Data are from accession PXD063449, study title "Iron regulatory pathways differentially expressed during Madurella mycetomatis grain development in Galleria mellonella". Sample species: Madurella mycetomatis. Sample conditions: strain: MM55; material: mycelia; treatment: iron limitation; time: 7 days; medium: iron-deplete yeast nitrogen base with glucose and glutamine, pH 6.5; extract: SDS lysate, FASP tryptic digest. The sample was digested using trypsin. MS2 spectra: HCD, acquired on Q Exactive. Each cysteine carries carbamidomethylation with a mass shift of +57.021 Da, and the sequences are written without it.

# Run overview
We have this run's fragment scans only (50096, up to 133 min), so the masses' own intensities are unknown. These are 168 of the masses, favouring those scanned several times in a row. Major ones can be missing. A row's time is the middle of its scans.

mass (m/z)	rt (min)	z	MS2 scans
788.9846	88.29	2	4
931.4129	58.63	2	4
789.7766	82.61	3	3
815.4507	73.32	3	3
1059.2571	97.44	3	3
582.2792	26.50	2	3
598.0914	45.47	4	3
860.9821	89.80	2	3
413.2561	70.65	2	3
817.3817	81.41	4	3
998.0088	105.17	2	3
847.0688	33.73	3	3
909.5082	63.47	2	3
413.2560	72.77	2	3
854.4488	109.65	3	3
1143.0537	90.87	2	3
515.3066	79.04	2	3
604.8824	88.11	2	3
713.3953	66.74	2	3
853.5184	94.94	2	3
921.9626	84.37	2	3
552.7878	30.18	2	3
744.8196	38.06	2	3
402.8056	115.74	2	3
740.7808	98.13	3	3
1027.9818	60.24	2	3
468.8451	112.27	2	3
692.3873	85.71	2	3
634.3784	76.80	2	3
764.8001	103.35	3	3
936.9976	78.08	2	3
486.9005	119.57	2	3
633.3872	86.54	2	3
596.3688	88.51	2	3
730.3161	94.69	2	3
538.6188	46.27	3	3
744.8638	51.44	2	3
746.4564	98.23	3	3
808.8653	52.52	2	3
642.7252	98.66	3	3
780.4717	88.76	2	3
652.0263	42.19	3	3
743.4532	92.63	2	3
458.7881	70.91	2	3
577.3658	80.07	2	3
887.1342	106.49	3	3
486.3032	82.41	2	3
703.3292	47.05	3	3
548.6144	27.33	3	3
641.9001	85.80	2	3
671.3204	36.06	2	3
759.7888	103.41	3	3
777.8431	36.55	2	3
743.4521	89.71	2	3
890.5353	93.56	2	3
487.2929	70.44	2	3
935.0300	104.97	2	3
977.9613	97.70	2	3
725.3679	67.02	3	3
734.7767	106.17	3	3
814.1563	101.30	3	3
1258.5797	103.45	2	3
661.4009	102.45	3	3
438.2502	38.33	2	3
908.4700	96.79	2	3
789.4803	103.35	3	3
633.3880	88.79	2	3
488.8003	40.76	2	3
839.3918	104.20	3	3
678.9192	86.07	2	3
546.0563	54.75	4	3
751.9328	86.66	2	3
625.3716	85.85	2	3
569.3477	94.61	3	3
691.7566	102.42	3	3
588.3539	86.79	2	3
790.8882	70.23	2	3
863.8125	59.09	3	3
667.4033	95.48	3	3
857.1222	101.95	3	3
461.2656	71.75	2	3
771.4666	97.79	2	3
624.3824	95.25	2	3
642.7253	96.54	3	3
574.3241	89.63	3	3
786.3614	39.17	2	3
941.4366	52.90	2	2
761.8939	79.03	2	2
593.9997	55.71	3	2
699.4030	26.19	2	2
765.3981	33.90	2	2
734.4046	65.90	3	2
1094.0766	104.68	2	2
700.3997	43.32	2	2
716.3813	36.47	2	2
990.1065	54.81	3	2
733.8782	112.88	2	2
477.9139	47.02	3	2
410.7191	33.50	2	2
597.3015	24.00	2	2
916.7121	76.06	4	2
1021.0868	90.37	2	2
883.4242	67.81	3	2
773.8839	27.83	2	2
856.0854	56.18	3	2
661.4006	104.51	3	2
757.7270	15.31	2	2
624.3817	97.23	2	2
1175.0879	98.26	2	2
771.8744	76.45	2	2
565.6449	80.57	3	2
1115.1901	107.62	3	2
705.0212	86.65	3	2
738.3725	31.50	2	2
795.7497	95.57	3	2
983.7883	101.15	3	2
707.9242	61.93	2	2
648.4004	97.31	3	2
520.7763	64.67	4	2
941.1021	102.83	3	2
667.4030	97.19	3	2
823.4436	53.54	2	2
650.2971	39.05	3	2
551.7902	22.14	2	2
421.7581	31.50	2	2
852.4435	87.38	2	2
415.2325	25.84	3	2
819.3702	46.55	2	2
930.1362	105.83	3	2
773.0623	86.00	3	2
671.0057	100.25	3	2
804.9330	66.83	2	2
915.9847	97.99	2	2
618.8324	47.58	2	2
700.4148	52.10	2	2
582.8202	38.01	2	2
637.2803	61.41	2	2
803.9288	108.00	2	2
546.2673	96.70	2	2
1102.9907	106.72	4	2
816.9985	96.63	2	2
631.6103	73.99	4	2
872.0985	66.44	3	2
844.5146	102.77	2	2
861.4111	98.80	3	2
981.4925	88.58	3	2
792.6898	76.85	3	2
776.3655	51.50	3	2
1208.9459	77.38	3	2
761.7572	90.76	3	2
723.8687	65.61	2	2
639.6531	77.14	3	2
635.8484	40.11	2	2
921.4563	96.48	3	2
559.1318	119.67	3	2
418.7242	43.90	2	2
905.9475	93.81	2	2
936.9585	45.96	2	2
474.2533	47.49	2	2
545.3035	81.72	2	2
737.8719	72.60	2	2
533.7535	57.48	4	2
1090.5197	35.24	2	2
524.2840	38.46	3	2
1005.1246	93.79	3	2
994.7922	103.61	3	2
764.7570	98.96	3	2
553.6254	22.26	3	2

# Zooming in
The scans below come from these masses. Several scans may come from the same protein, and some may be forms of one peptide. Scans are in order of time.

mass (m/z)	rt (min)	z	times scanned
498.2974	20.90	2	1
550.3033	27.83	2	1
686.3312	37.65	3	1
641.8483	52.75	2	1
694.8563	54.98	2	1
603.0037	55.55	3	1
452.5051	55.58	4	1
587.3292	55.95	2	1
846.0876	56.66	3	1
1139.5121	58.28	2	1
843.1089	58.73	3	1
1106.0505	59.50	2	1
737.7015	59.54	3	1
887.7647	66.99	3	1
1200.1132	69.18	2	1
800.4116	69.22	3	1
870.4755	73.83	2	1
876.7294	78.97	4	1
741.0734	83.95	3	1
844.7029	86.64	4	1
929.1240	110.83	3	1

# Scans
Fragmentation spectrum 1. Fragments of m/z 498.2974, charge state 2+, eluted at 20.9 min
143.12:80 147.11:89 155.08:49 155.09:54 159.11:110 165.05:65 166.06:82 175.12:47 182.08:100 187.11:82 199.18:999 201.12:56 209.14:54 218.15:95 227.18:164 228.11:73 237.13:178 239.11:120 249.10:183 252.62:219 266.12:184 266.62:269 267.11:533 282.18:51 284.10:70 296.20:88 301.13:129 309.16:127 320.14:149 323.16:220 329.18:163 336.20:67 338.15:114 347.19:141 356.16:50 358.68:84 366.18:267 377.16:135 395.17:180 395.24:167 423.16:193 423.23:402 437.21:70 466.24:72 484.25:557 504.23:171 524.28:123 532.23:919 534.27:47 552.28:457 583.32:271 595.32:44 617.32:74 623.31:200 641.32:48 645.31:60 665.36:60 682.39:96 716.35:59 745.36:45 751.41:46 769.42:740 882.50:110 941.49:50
Candidate peptides: {"IISVVHEAK": "almost certain, 99%"}
Protein: Acetyl-coenzyme A synthetase (MMYC01_200730, A0A175WGR3)
Fragment ions:
147.11,y1
218.15,y2
347.19,y3
484.25,y4
583.32,y5
682.39,y6
769.42,y7
882.50,y8
227.18,b2
201.12,y2-NH3
329.18,y3-H2O
466.24,y4-H2O
665.36,y6-NH3
751.41,y7-H2O
296.20,b3-H2O
199.18,a2
320.14,HEA-H2O internal
336.20,VVH internal
338.15,HEA internal
366.18,VHE internal
423.23,SVVH internal
437.21,VHEA internal

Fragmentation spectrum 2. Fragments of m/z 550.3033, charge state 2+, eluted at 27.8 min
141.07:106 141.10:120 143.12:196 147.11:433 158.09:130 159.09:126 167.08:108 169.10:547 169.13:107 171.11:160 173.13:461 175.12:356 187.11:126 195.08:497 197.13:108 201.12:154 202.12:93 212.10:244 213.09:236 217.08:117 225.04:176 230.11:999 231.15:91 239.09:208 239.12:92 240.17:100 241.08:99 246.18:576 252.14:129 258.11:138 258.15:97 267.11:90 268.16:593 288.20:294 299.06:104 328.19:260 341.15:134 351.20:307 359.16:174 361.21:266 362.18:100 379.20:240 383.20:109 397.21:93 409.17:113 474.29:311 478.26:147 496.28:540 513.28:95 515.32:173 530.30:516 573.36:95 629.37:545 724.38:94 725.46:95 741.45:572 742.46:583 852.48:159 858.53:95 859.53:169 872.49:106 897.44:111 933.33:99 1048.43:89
Candidate peptides: {"TQEPAVIDVK": "almost certain, 99%"}
Protein: assimilatory sulfite reductase (NADPH) (MMYC01_200083, A0A150ASP1)
Fragment ions:
147.11,y1
246.18,y2
361.21,y3
474.29,y4
573.36,y5
741.45,y7
230.11,b2
359.16,b3
852.48,y8-H2O
212.10,b2-H2O
213.09,b2-NH3
341.15,b3-H2O
202.12,a2
268.16,PAV internal
328.19,VID internal
397.21,EPAV internal
496.28,PAVID internal

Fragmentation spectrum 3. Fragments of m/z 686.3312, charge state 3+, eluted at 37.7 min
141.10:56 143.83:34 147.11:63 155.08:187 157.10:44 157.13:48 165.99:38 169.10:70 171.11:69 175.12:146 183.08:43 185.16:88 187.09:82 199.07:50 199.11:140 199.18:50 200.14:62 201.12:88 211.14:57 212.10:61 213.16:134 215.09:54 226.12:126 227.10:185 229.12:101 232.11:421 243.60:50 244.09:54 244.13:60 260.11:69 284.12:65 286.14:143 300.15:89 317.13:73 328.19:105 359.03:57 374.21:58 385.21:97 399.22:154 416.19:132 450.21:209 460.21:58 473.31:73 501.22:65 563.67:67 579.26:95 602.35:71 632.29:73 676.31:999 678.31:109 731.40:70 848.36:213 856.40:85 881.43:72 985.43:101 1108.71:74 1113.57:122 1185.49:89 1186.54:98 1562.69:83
Candidate peptides: {"KTPGFNPEGPALGDPESGMR": "highly likely, 90%"}
Protein: Isoamyl acetate-hydrolyzing esterase 1 (MMYC01_207759, A0A175VSH0)
Fragment ions:
175.12,y1
450.21,y4
579.26,y5
676.31,y6
848.36,y8
1186.54,y12
226.12,GPA internal
284.12,PEG internal
286.14,LGD internal
416.19,PGFN internal

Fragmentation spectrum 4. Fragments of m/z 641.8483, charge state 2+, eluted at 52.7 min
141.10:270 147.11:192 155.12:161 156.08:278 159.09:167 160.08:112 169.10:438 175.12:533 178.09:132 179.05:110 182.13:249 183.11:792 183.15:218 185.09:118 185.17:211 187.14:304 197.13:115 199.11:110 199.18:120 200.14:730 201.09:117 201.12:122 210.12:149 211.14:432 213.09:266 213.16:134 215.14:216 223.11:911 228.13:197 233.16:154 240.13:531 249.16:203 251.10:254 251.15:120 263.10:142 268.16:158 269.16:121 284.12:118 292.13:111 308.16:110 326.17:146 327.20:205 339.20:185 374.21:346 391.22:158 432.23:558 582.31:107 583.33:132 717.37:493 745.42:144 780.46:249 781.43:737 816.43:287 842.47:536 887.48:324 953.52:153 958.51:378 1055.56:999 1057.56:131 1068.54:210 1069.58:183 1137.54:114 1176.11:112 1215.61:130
Candidate peptides: {"QVPAAVGLDWAR": "almost certain, 99%"}
Protein: Ras-like protein 2 (MMYC01_208217, A0A175VTA2)
Fragment ions:
175.12,y1
432.23,y3
717.37,y6
816.43,y7
887.48,y8
958.51,y9
1055.56,y10
228.13,b2
210.12,b2-H2O
308.16,b3-NH3
200.14,a2
240.13,PAA internal
268.16,VPA internal
339.20,VPAA internal
159.09,imm W

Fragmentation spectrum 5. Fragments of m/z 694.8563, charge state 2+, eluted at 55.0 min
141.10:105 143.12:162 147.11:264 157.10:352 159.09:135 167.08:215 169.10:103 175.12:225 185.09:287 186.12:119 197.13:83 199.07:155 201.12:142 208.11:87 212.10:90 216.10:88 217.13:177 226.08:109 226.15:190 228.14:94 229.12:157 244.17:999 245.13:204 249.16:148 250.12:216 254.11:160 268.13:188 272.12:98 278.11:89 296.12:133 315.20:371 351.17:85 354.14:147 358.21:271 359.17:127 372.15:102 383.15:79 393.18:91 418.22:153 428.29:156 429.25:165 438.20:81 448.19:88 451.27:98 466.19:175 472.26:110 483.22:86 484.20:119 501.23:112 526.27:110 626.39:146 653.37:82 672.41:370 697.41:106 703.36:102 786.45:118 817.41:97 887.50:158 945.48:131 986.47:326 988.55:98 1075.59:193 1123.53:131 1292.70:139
Candidate peptides: {"(ac)-SSPSTTNPFLAPK": "almost certain, 99%"}
Protein: Noranthrone monooxygenase (MMYC01_205013, A0A175W1N0)
Fragment ions:
147.11,y1
244.17,y2
315.20,y3
428.29,y4
672.41,y6
786.45,y7
887.50,y8
988.55,y9
1075.59,y10
226.15,y2-H2O
199.07,b2-H2O
296.12,b3-H2O
383.15,b4-H2O
484.20,b5-H2O
254.11,SPS-H2O internal
272.12,SPS internal
358.21,PFL internal
359.17,NPF internal
429.25,PFLA internal
472.26,NPFL internal
501.23,PSTTN internal

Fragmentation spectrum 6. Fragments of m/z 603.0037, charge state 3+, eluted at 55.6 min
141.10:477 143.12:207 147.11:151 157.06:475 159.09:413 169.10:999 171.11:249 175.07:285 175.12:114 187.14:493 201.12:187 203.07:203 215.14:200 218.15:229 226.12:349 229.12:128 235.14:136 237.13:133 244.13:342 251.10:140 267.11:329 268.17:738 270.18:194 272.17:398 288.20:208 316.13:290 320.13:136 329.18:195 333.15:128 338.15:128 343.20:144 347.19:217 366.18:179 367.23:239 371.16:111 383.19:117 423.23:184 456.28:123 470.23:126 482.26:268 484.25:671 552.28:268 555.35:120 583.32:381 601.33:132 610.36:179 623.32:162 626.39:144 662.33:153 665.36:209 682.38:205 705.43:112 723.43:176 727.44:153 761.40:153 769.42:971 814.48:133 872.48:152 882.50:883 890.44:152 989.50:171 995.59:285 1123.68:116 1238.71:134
Relative to scan 1, the neutral mass is about 811.41 Da heavier. Shared peaks include that scan's y1, y2, y3, y4, y5, y6, y7 and y8.
Candidate peptides: {"SDPAVVDKIISVVHEAK": "almost certain, 99%"}
Protein: Acetyl-coenzyme A synthetase (MMYC01_200730, A0A175WGR3)
Fragment ions:
147.11,y1
218.15,y2
347.19,y3
484.25,y4
583.32,y5
682.38,y6
769.42,y7
882.50,y8
995.59,y9
1123.68,y10
1238.71,y11
203.07,b2
371.16,b4
470.23,b5
201.12,y2-NH3
329.18,y3-H2O
665.36,y6-NH3
175.07,a2
268.17,PAV internal
270.18,AVV internal
320.13,HEA-H2O internal
338.15,HEA internal
343.20,VDK internal
366.18,VHE internal
367.23,PAVV internal
383.19,DPAV internal
423.23,SVVH internal
482.26,PAVVD internal
610.36,PAVVDK internal

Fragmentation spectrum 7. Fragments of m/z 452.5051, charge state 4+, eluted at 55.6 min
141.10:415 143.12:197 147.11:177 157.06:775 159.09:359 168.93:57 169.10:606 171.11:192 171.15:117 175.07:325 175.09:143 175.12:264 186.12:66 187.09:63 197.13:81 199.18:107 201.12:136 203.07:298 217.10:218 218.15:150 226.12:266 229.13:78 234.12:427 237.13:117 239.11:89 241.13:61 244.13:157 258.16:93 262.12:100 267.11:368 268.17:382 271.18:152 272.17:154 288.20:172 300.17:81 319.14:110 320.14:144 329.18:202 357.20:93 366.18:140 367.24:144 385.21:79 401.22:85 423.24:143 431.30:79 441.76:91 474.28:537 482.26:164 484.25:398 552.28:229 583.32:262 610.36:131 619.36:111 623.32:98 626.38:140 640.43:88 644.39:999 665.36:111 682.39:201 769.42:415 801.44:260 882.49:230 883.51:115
The same neutral mass as scan 6, at another charge and at about the same time. The peaks in common include scan 6's b2, y1, y2, y4, y5, y6, y7 and y8.
Candidate peptides: {"SDPAVVDKIISVVHEAK": "almost certain, 99%"}
Protein: Acetyl-coenzyme A synthetase (MMYC01_200730, A0A175WGR3)
Fragment ions:
147.11,y1
218.15,y2
484.25,y4
583.32,y5
682.39,y6
769.42,y7
385.21,y7^2+
882.49,y8
441.76,y8^2+
203.07,b2
201.12,y2-NH3
329.18,y3-H2O
665.36,y6-NH3
175.07,a2
268.17,PAV internal
366.18,VHE internal
367.24,PAVV internal
423.24,SVVH internal
482.26,PAVVD internal
610.36,PAVVDK internal

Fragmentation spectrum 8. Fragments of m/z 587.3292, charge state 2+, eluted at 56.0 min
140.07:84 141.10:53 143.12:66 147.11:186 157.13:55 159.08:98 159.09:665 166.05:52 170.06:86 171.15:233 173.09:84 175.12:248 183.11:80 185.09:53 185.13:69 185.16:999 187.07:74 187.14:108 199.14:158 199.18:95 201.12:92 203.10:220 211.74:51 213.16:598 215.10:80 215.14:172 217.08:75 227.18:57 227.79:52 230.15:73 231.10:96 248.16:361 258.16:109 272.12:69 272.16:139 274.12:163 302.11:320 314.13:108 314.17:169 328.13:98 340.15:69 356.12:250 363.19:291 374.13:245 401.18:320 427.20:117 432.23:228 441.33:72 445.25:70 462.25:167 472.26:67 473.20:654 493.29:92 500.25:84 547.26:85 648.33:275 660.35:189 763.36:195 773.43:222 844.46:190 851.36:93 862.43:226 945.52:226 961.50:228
Candidate peptides: {"IVVVDWVDTK": "almost certain, 99%"}
Protein: assimilatory sulfite reductase (NADPH) (MMYC01_200083, A0A150ASP1)
Fragment ions:
147.11,y1
248.16,y2
363.19,y3
462.25,y4
648.33,y5
763.36,y6
862.43,y7
961.50,y8
213.16,b2
230.15,y2-H2O
185.16,a2
314.17,VVD internal
401.18,VDW internal
500.25,VVDW internal
159.09,imm W

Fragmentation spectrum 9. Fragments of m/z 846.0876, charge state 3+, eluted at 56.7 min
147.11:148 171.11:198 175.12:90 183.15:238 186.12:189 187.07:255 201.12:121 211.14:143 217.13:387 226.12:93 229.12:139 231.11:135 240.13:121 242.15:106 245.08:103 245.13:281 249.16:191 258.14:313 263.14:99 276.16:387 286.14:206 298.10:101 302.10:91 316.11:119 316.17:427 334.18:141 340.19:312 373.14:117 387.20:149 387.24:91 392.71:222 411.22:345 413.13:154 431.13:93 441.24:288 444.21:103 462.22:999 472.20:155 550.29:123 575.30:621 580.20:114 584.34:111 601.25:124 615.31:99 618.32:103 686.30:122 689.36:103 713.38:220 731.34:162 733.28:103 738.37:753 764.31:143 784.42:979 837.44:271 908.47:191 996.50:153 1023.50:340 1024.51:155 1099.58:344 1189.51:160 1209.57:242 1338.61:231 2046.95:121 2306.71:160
Candidate peptides: {"STGKPIEAPFAVEDADAVYIGEEK": "almost certain, 99%"}
Protein: assimilatory sulfite reductase (NADPH) (MMYC01_200083, A0A150ASP1)
Fragment ions:
147.11,y1
276.16,y2
462.22,y4
575.30,y5
738.37,y6
837.44,y7
908.47,y8
1023.50,y9
1209.57,y11
1338.61,y12
584.34,b6
713.38,b7
784.42,b8
392.71,b8^2+
441.24,b9^2+
1099.58,b11
550.29,b11^2+
258.14,y2-H2O
444.21,y4-H2O
171.11,AV internal
183.15,PI-CO internal
186.12,GK internal
187.07,DA internal
201.12,VE-CO internal
211.14,PI internal
217.13,PF-CO internal
229.12,VE internal
245.08,ED internal
245.13,PF internal
263.14,VY internal
286.14,DAV internal
298.10,EDA-H2O internal
302.10,DAD internal
316.11,EDA internal
316.17,APF internal
334.18,AVY internal
340.19,PIE internal
373.14,DADA internal
411.22,PIEA internal

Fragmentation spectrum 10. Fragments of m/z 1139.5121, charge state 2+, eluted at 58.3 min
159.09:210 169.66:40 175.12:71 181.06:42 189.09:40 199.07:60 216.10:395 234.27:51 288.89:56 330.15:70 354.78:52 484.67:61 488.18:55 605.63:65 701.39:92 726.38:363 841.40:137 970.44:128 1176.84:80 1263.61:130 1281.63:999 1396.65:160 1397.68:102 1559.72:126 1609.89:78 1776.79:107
Candidate peptides: {"SQWTSEYDPTIEDSYSITR": "highly likely, 90%"}
Protein: Ras-like protein 2 (MMYC01_208217, A0A175VTA2)
Fragment ions:
175.12,y1
726.38,y6
841.40,y7
970.44,y8
1281.63,y11
1396.65,y12
1559.72,y13
216.10,b2
1263.61,y11-H2O
199.07,b2-NH3
189.09,TS internal
159.09,imm W

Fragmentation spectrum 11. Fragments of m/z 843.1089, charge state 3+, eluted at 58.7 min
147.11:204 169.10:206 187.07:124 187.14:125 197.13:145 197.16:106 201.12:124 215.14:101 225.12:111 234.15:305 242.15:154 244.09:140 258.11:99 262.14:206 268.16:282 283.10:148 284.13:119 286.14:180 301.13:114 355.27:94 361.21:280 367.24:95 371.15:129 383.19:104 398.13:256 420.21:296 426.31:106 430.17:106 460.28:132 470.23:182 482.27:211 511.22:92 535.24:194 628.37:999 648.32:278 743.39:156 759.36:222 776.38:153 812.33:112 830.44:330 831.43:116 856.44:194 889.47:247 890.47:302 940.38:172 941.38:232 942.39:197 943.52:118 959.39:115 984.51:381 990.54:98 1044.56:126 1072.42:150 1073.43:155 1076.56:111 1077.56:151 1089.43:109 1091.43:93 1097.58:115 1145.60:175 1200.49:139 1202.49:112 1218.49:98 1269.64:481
Candidate peptides: {"KILAGEEDQLGDITTLSDPAVVDK": "almost certain, 99%"}
Protein: Acetyl-coenzyme A synthetase (MMYC01_200730, A0A175WGR3)
Fragment ions:
147.11,y1
262.14,y2
361.21,y3
460.28,y4
628.37,y6
743.39,y7
943.52,y9
1044.56,y10
1145.60,y11
355.27,b3
426.31,b4
856.44,b8
984.51,b9
1097.58,b10
1269.64,b12
420.21,b8-NH3^2+
242.15,LAG internal
258.11,AGE internal
268.16,PAV internal
284.13,DPA internal
286.14,LGD internal
367.24,PAVV internal
371.15,SDPA internal
383.19,DPAV internal

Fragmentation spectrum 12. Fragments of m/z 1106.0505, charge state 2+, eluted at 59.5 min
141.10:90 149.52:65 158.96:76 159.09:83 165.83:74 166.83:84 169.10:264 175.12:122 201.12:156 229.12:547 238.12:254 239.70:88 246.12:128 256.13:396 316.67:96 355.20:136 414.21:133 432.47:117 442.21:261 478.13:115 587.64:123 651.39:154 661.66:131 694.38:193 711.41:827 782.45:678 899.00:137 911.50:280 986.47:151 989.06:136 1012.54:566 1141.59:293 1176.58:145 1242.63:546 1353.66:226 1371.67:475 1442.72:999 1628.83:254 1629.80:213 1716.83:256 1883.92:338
Candidate peptides: {"VEVPASWAETETEAPTGPLAR": "almost certain, 99%"}
Protein: assimilatory sulfite reductase (NADPH) (MMYC01_200083, A0A150ASP1)
Fragment ions:
175.12,y1
711.41,y7
782.45,y8
911.50,y9
1012.54,y10
1141.59,y11
1242.63,y12
1371.67,y13
1442.72,y14
1883.92,y18
229.12,b2
694.38,y7-NH3
1353.66,y13-H2O
201.12,a2
141.10,PA-CO internal
169.10,PA internal
238.12,PAS-H2O internal
256.13,PAS internal
355.20,VPAS internal
442.21,PASW internal
159.09,imm W

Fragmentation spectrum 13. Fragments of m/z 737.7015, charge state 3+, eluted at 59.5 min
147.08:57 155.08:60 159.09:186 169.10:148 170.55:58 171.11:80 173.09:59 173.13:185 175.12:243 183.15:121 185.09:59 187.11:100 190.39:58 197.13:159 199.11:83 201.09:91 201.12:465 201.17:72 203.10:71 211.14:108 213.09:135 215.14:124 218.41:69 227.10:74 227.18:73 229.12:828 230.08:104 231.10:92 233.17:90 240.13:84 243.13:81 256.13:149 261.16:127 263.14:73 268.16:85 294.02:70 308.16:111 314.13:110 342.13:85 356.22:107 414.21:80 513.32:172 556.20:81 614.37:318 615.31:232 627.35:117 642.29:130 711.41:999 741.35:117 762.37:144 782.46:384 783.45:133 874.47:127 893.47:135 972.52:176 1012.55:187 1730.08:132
Same neutral mass as scan 12, in a different charge state and at about the same time. The peaks in common include scan 12's b2, y1, y7, y8 and y10.
Candidate peptides: {"VEVPASWAETETEAPTGPLAR": "highly likely, 90%"}
Protein: assimilatory sulfite reductase (NADPH) (MMYC01_200083, A0A150ASP1)
Fragment ions:
175.12,y1
513.32,y5
614.37,y6
711.41,y7
356.22,y7^2+
782.46,y8
1012.55,y10
229.12,b2
893.47,y9-H2O
201.12,a2
155.08,GP internal
169.10,PA internal
171.11,PT-CO internal
173.09,AE-CO internal
183.15,PL-CO internal
197.13,VP internal
199.11,PT internal
201.09,AE internal
211.14,PL internal
256.13,PAS internal
642.29,PASWAE internal
159.09,imm W

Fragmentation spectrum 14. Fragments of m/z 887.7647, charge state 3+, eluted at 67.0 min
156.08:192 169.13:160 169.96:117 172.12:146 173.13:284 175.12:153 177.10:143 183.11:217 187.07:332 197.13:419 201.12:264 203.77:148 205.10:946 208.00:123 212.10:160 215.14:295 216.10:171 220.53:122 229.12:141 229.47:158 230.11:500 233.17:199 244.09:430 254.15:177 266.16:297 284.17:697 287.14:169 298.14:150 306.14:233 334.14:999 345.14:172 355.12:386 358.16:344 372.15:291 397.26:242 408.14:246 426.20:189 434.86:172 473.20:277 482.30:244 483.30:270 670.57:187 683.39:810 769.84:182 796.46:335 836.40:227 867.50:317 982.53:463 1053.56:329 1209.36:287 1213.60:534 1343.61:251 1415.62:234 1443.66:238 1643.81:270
Candidate peptides: {"FGEITQDQVTVTECADALSQALHK": "almost certain, 99%"}
Protein: assimilatory sulfite reductase (NADPH) (MMYC01_200083, A0A150ASP1)
Fragment ions:
284.17,y2
397.26,y3
683.39,y6
796.46,y7
867.50,y8
982.53,y9
1053.56,y10
1213.60,y11
1443.66,y13
1643.81,y15
205.10,b2
334.14,b3
266.16,y2-H2O
177.10,a2
306.14,a3
173.13,VT-CO internal
183.11,VT-H2O internal
187.07,GE internal
197.13,IT-H2O internal
201.12,VT internal
212.10,TQ-H2O internal
215.14,IT internal
216.10,SQ internal
230.11,TQ internal
244.09,QD internal
287.14,SQA internal
345.14,TQD internal
372.15,QDQ internal
473.20,TQDQ internal

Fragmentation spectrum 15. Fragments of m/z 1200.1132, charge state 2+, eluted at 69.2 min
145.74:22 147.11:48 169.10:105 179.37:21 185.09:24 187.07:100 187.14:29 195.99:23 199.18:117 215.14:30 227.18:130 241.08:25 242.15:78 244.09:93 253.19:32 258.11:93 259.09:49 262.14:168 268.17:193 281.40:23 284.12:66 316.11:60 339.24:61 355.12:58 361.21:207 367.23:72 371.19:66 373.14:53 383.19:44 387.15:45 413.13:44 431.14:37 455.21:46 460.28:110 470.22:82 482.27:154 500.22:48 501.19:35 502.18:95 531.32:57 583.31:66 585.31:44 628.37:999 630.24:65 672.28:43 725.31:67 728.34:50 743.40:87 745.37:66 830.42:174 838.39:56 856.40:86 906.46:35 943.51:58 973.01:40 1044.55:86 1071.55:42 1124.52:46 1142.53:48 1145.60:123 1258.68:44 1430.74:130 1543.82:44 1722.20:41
Against scan 11, the neutral mass is about 128.09 Da lighter. Shared peaks include that scan's y2, y3, y4, y6, y7, y9, y10 and y11. Shifted by that mass: that scan's b3 to 227.18 (b2 here), b8 to 728.34 (b7 here), b9 to 856.40 (b8 here).
Candidate peptides: {"ILAGEEDQLGDITTLSDPAVVDK": "almost certain, 99%"}
Protein: Acetyl-coenzyme A synthetase (MMYC01_200730, A0A175WGR3)
Fragment ions:
147.11,y1
262.14,y2
361.21,y3
460.28,y4
531.32,y5
628.37,y6
743.40,y7
830.42,y8
943.51,y9
1044.55,y10
1145.60,y11
1258.68,y12
1430.74,y14
1543.82,y15
227.18,b2
728.34,b7
856.40,b8
838.39,b8-H2O
1124.52,b11-NH3
199.18,a2
169.10,PA internal
187.07,GE internal
187.14,IT-CO internal
215.14,IT internal
241.08,EE-H2O internal
242.15,QL internal
244.09,DQ internal
258.11,AGE internal
259.09,EE internal
268.17,PAV internal
284.12,DPA internal
316.11,GEE internal
355.12,EDQ-H2O internal
367.23,PAVV internal
371.19,LAGE internal
373.14,EDQ internal
383.19,DPAV internal
387.15,AGEE internal
431.14,GEED internal
502.18,EEDQ internal

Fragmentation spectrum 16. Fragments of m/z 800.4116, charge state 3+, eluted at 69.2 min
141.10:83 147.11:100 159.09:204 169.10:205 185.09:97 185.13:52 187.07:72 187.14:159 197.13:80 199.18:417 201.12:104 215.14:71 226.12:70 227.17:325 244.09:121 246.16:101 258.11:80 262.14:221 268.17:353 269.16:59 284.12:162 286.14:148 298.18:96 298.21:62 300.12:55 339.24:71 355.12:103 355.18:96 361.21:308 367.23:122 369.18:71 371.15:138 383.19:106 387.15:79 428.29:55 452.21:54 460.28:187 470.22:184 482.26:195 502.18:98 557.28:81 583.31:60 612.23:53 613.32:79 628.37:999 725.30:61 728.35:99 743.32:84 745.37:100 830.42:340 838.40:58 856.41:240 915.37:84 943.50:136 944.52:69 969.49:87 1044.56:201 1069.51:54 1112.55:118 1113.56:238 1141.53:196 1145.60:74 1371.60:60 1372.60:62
Same neutral mass as scan 15, at another charge and at about the same time. The peaks in common include that scan's y2, y3, y4, y6, y8, y9, y10 and y11.
Candidate peptides: {"ILAGEEDQLGDITTLSDPAVVDK": "almost certain, 99%"}
Protein: Acetyl-coenzyme A synthetase (MMYC01_200730, A0A175WGR3)
Fragment ions:
147.11,y1
262.14,y2
361.21,y3
460.28,y4
628.37,y6
830.42,y8
943.50,y9
1044.56,y10
1145.60,y11
227.17,b2
298.21,b3
613.32,b6
728.35,b7
856.41,b8
969.49,b9
1141.53,b11
838.40,b8-H2O
199.18,a2
141.10,PA-CO internal
169.10,PA internal
185.13,LA internal
187.07,GE internal
187.14,IT-CO internal
197.13,IT-H2O internal
201.12,LS internal
215.14,IT internal
244.09,DQ internal
258.11,AGE internal
268.17,PAV internal
284.12,DPA internal
286.14,LGD internal
300.12,SDP internal
367.23,PAVV internal
371.15,SDPA internal
383.19,DPAV internal
387.15,AGEE internal
482.26,PAVVD internal
502.18,EEDQ internal

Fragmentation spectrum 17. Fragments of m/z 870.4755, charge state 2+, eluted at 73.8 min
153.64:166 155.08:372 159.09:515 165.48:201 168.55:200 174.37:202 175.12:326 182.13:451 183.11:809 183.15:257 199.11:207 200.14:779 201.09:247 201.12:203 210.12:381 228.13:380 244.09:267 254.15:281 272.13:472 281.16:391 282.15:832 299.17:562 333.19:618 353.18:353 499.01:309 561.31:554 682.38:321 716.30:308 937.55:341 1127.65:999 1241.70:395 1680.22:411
Candidate peptides: {"QVAAENPGVTLVDLWK": "highly likely, 85%", "none of these": "less likely, 15%"}
Protein: Isoamyl acetate-hydrolyzing esterase 1 (MMYC01_207759, A0A175VSH0)
Fragment ions:
333.19,y2
561.31,y4
1127.65,y10
1241.70,y11
228.13,b2
299.17,b3
210.12,b2-H2O
281.16,b3-H2O
282.15,b3-NH3
353.18,b4-NH3
200.14,a2
155.08,PG internal
183.11,VT-H2O internal
201.09,AE internal
201.12,VT internal
244.09,EN internal
254.15,PGV internal
272.13,AAE internal
159.09,imm W

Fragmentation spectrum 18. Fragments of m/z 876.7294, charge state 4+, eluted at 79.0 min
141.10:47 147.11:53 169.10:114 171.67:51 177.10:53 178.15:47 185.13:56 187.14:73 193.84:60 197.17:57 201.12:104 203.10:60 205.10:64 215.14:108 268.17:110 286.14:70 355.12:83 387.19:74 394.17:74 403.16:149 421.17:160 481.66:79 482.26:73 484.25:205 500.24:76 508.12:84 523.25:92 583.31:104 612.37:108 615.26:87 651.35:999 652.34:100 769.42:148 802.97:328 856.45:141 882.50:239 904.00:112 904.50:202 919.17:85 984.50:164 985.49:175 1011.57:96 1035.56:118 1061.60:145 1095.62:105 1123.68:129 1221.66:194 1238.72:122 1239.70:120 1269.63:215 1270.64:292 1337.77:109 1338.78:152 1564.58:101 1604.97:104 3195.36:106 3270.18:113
Relative to scan 11, this peptide measures about 976.58 Da heavier. Recurring here: scan 11's b8, b9, b12 and y1. Shifted by that mass: scan 11's y2 to 1238.72 (y11 here), y3 to 1337.77 (y12 here).
Candidate peptides: {"KILAGEEDQLGDITTLSDPAVVDKIISVVHEAK": "highly likely, 90%"}
Protein: Acetyl-coenzyme A synthetase (MMYC01_200730, A0A175WGR3)
Fragment ions:
147.11,y1
484.25,y4
583.31,y5
769.42,y7
882.50,y8
1123.68,y10
1238.72,y11
1337.77,y12
802.97,y15^2+
904.00,y17^2+
1061.60,y20^2+
612.37,b6
856.45,b8
984.50,b9
1269.63,b12
201.12,y2-NH3
268.17,PAV internal
286.14,LGD internal
387.19,GDIT internal
482.26,PAVVD internal
904.50,y17^2+ iso1
985.49,b9 iso1
1270.64,b12 iso1
1338.78,y12 iso1

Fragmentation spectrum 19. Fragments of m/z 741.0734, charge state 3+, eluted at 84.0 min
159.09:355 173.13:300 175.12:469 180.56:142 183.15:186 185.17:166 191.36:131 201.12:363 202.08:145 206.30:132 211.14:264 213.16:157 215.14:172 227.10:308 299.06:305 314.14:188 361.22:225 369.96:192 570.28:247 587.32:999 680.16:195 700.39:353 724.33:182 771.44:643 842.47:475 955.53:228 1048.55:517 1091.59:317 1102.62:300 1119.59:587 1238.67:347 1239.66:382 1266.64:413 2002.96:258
Candidate peptides: {"IYRPFIEEAFLAALPESVR": "almost certain, 99%"}
Protein: assimilatory sulfite reductase (NADPH) (MMYC01_200083, A0A150ASP1)
Fragment ions:
175.12,y1
361.22,y3
587.32,y5
700.39,y6
771.44,y7
842.47,y8
1102.62,y10
1048.55,b8
1119.59,b9
1266.64,b10
570.28,y5-NH3
1091.59,a9
183.15,LP-CO internal
211.14,LP internal
227.10,PE internal
314.14,PES internal

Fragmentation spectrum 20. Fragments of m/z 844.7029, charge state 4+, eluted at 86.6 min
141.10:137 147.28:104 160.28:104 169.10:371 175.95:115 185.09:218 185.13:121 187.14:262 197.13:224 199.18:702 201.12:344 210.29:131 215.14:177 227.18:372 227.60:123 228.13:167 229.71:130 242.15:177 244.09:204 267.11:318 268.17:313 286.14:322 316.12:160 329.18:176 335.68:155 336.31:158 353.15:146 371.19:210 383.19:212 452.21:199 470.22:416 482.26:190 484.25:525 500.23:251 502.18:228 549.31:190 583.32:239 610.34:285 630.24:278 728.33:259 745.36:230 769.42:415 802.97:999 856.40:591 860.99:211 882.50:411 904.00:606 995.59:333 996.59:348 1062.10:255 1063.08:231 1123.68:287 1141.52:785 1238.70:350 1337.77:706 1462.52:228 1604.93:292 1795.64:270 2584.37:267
Compared with scan 18, the neutral mass is about 128.11 Da lighter. Recurring here: scan 18's y5, y7, y8, y10, y11, y12, y15^2+ and y17^2+. Shifted by that mass: that scan's b8 to 728.33 (b7 here), b9 to 856.40 (b8 here), b12 to 1141.52 (b11 here).
Candidate peptides: {"ILAGEEDQLGDITTLSDPAVVDKIISVVHEAK": "highly likely, 90%"}
Protein: Acetyl-coenzyme A synthetase (MMYC01_200730, A0A175WGR3)
Fragment ions:
484.25,y4
583.32,y5
228.13,y6^3+
769.42,y7
882.50,y8
995.59,y9
1123.68,y10
1238.70,y11
1337.77,y12
1604.93,y15
802.97,y15^2+
904.00,y17^2+
227.18,b2
728.33,b7
856.40,b8
1141.52,b11
201.12,y2-NH3
329.18,y3-H2O
199.18,a2
141.10,PA-CO internal
169.10,PA internal
185.13,LA internal
242.15,QL internal
244.09,DQ internal
267.11,HE internal
268.17,PAV internal
286.14,LGD internal
316.12,GEE internal
371.19,LAGE internal
383.19,DPAV internal
482.26,PAVVD internal
996.59,y9 iso1

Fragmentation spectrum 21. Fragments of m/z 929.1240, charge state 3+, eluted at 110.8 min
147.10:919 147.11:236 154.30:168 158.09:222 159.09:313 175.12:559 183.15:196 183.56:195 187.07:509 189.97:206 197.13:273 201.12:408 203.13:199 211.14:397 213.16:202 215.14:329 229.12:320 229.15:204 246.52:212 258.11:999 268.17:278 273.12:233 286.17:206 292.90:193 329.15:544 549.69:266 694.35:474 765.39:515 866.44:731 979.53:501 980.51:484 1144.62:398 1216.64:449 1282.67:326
Candidate peptides: {"DAAAVDDASVQSVLYSDVLTAVSFADR": "highly likely, 90%"}
Protein: assimilatory sulfite reductase (NADPH) (MMYC01_200083, A0A150ASP1)
Fragment ions:
175.12,y1
694.35,y6
765.39,y7
866.44,y8
979.53,y9
187.07,b2
258.11,b3
329.15,b4
158.09,y1-NH3
273.12,y2-NH3
197.13,LT-H2O internal
213.16,VL internal
215.14,LT internal
268.17,LTA-H2O internal
286.17,LTA internal

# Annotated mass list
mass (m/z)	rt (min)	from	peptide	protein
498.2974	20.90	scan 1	IISVVHEAK	Acetyl-coenzyme A synthetase (A0A175WGR3)
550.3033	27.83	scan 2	TQEPAVIDVK	assimilatory sulfite reductase (NADPH) (A0A150ASP1)
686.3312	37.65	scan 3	KTPGFNPEGPALGDPESGMR	Isoamyl acetate-hydrolyzing esterase 1 (A0A175VSH0)
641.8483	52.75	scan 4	QVPAAVGLDWAR	Ras-like protein 2 (A0A175VTA2)
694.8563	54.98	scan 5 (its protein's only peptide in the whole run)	(ac)-SSPSTTNPFLAPK	Noranthrone monooxygenase (A0A175W1N0) (rests on one peptide)
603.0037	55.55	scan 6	SDPAVVDKIISVVHEAK	Acetyl-coenzyme A synthetase (A0A175WGR3)
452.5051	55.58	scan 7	SDPAVVDKIISVVHEAK	Acetyl-coenzyme A synthetase (A0A175WGR3)
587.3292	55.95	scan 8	IVVVDWVDTK	assimilatory sulfite reductase (NADPH) (A0A150ASP1)
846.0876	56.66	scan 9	STGKPIEAPFAVEDADAVYIGEEK	assimilatory sulfite reductase (NADPH) (A0A150ASP1)
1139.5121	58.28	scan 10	SQWTSEYDPTIEDSYSITR	Ras-like protein 2 (A0A175VTA2)
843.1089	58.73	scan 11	KILAGEEDQLGDITTLSDPAVVDK	Acetyl-coenzyme A synthetase (A0A175WGR3)
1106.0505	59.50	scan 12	VEVPASWAETETEAPTGPLAR	assimilatory sulfite reductase (NADPH) (A0A150ASP1)
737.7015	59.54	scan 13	VEVPASWAETETEAPTGPLAR	assimilatory sulfite reductase (NADPH) (A0A150ASP1)
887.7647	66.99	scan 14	FGEITQDQVTVTECADALSQALHK	assimilatory sulfite reductase (NADPH) (A0A150ASP1)
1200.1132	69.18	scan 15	ILAGEEDQLGDITTLSDPAVVDK	Acetyl-coenzyme A synthetase (A0A175WGR3)
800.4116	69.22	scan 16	ILAGEEDQLGDITTLSDPAVVDK	Acetyl-coenzyme A synthetase (A0A175WGR3)
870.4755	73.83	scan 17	QVAAENPGVTLVDLWK	Isoamyl acetate-hydrolyzing esterase 1 (A0A175VSH0)
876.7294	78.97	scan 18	KILAGEEDQLGDITTLSDPAVVDKIISVVHEAK	Acetyl-coenzyme A synthetase (A0A175WGR3)
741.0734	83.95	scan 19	IYRPFIEEAFLAALPESVR	assimilatory sulfite reductase (NADPH) (A0A150ASP1)
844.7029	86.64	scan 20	ILAGEEDQLGDITTLSDPAVVDKIISVVHEAK	Acetyl-coenzyme A synthetase (A0A175WGR3)
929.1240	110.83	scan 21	DAAAVDDASVQSVLYSDVLTAVSFADR	assimilatory sulfite reductase (NADPH) (A0A150ASP1)

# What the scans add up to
- Scans 1, 6, 7, 11, 15, 16, 18 and 20: 6 peptides of Acetyl-coenzyme A synthetase (MMYC01_200730, A0A175WGR3). These scans cover residues 624-656 of its 658 residues.
- Scans 2, 8, 9, 12, 13, 14, 19 and 21: 7 peptides of assimilatory sulfite reductase (NADPH) (MMYC01_200083, A0A150ASP1). These scans cover residues 318-336, 346-382, 473-496, 583-627 and 864-873 of its 1063 residues.
- Scans 3 and 17: 2 peptides of Isoamyl acetate-hydrolyzing esterase 1 (MMYC01_207759, A0A175VSH0). These scans cover residues 173-188 and 197-216 of its 279 residues.
- Scans 4 and 10: 2 peptides of Ras-like protein 2 (MMYC01_208217, A0A175VTA2). These scans cover residues 43-61 and 184-195 of its 293 residues.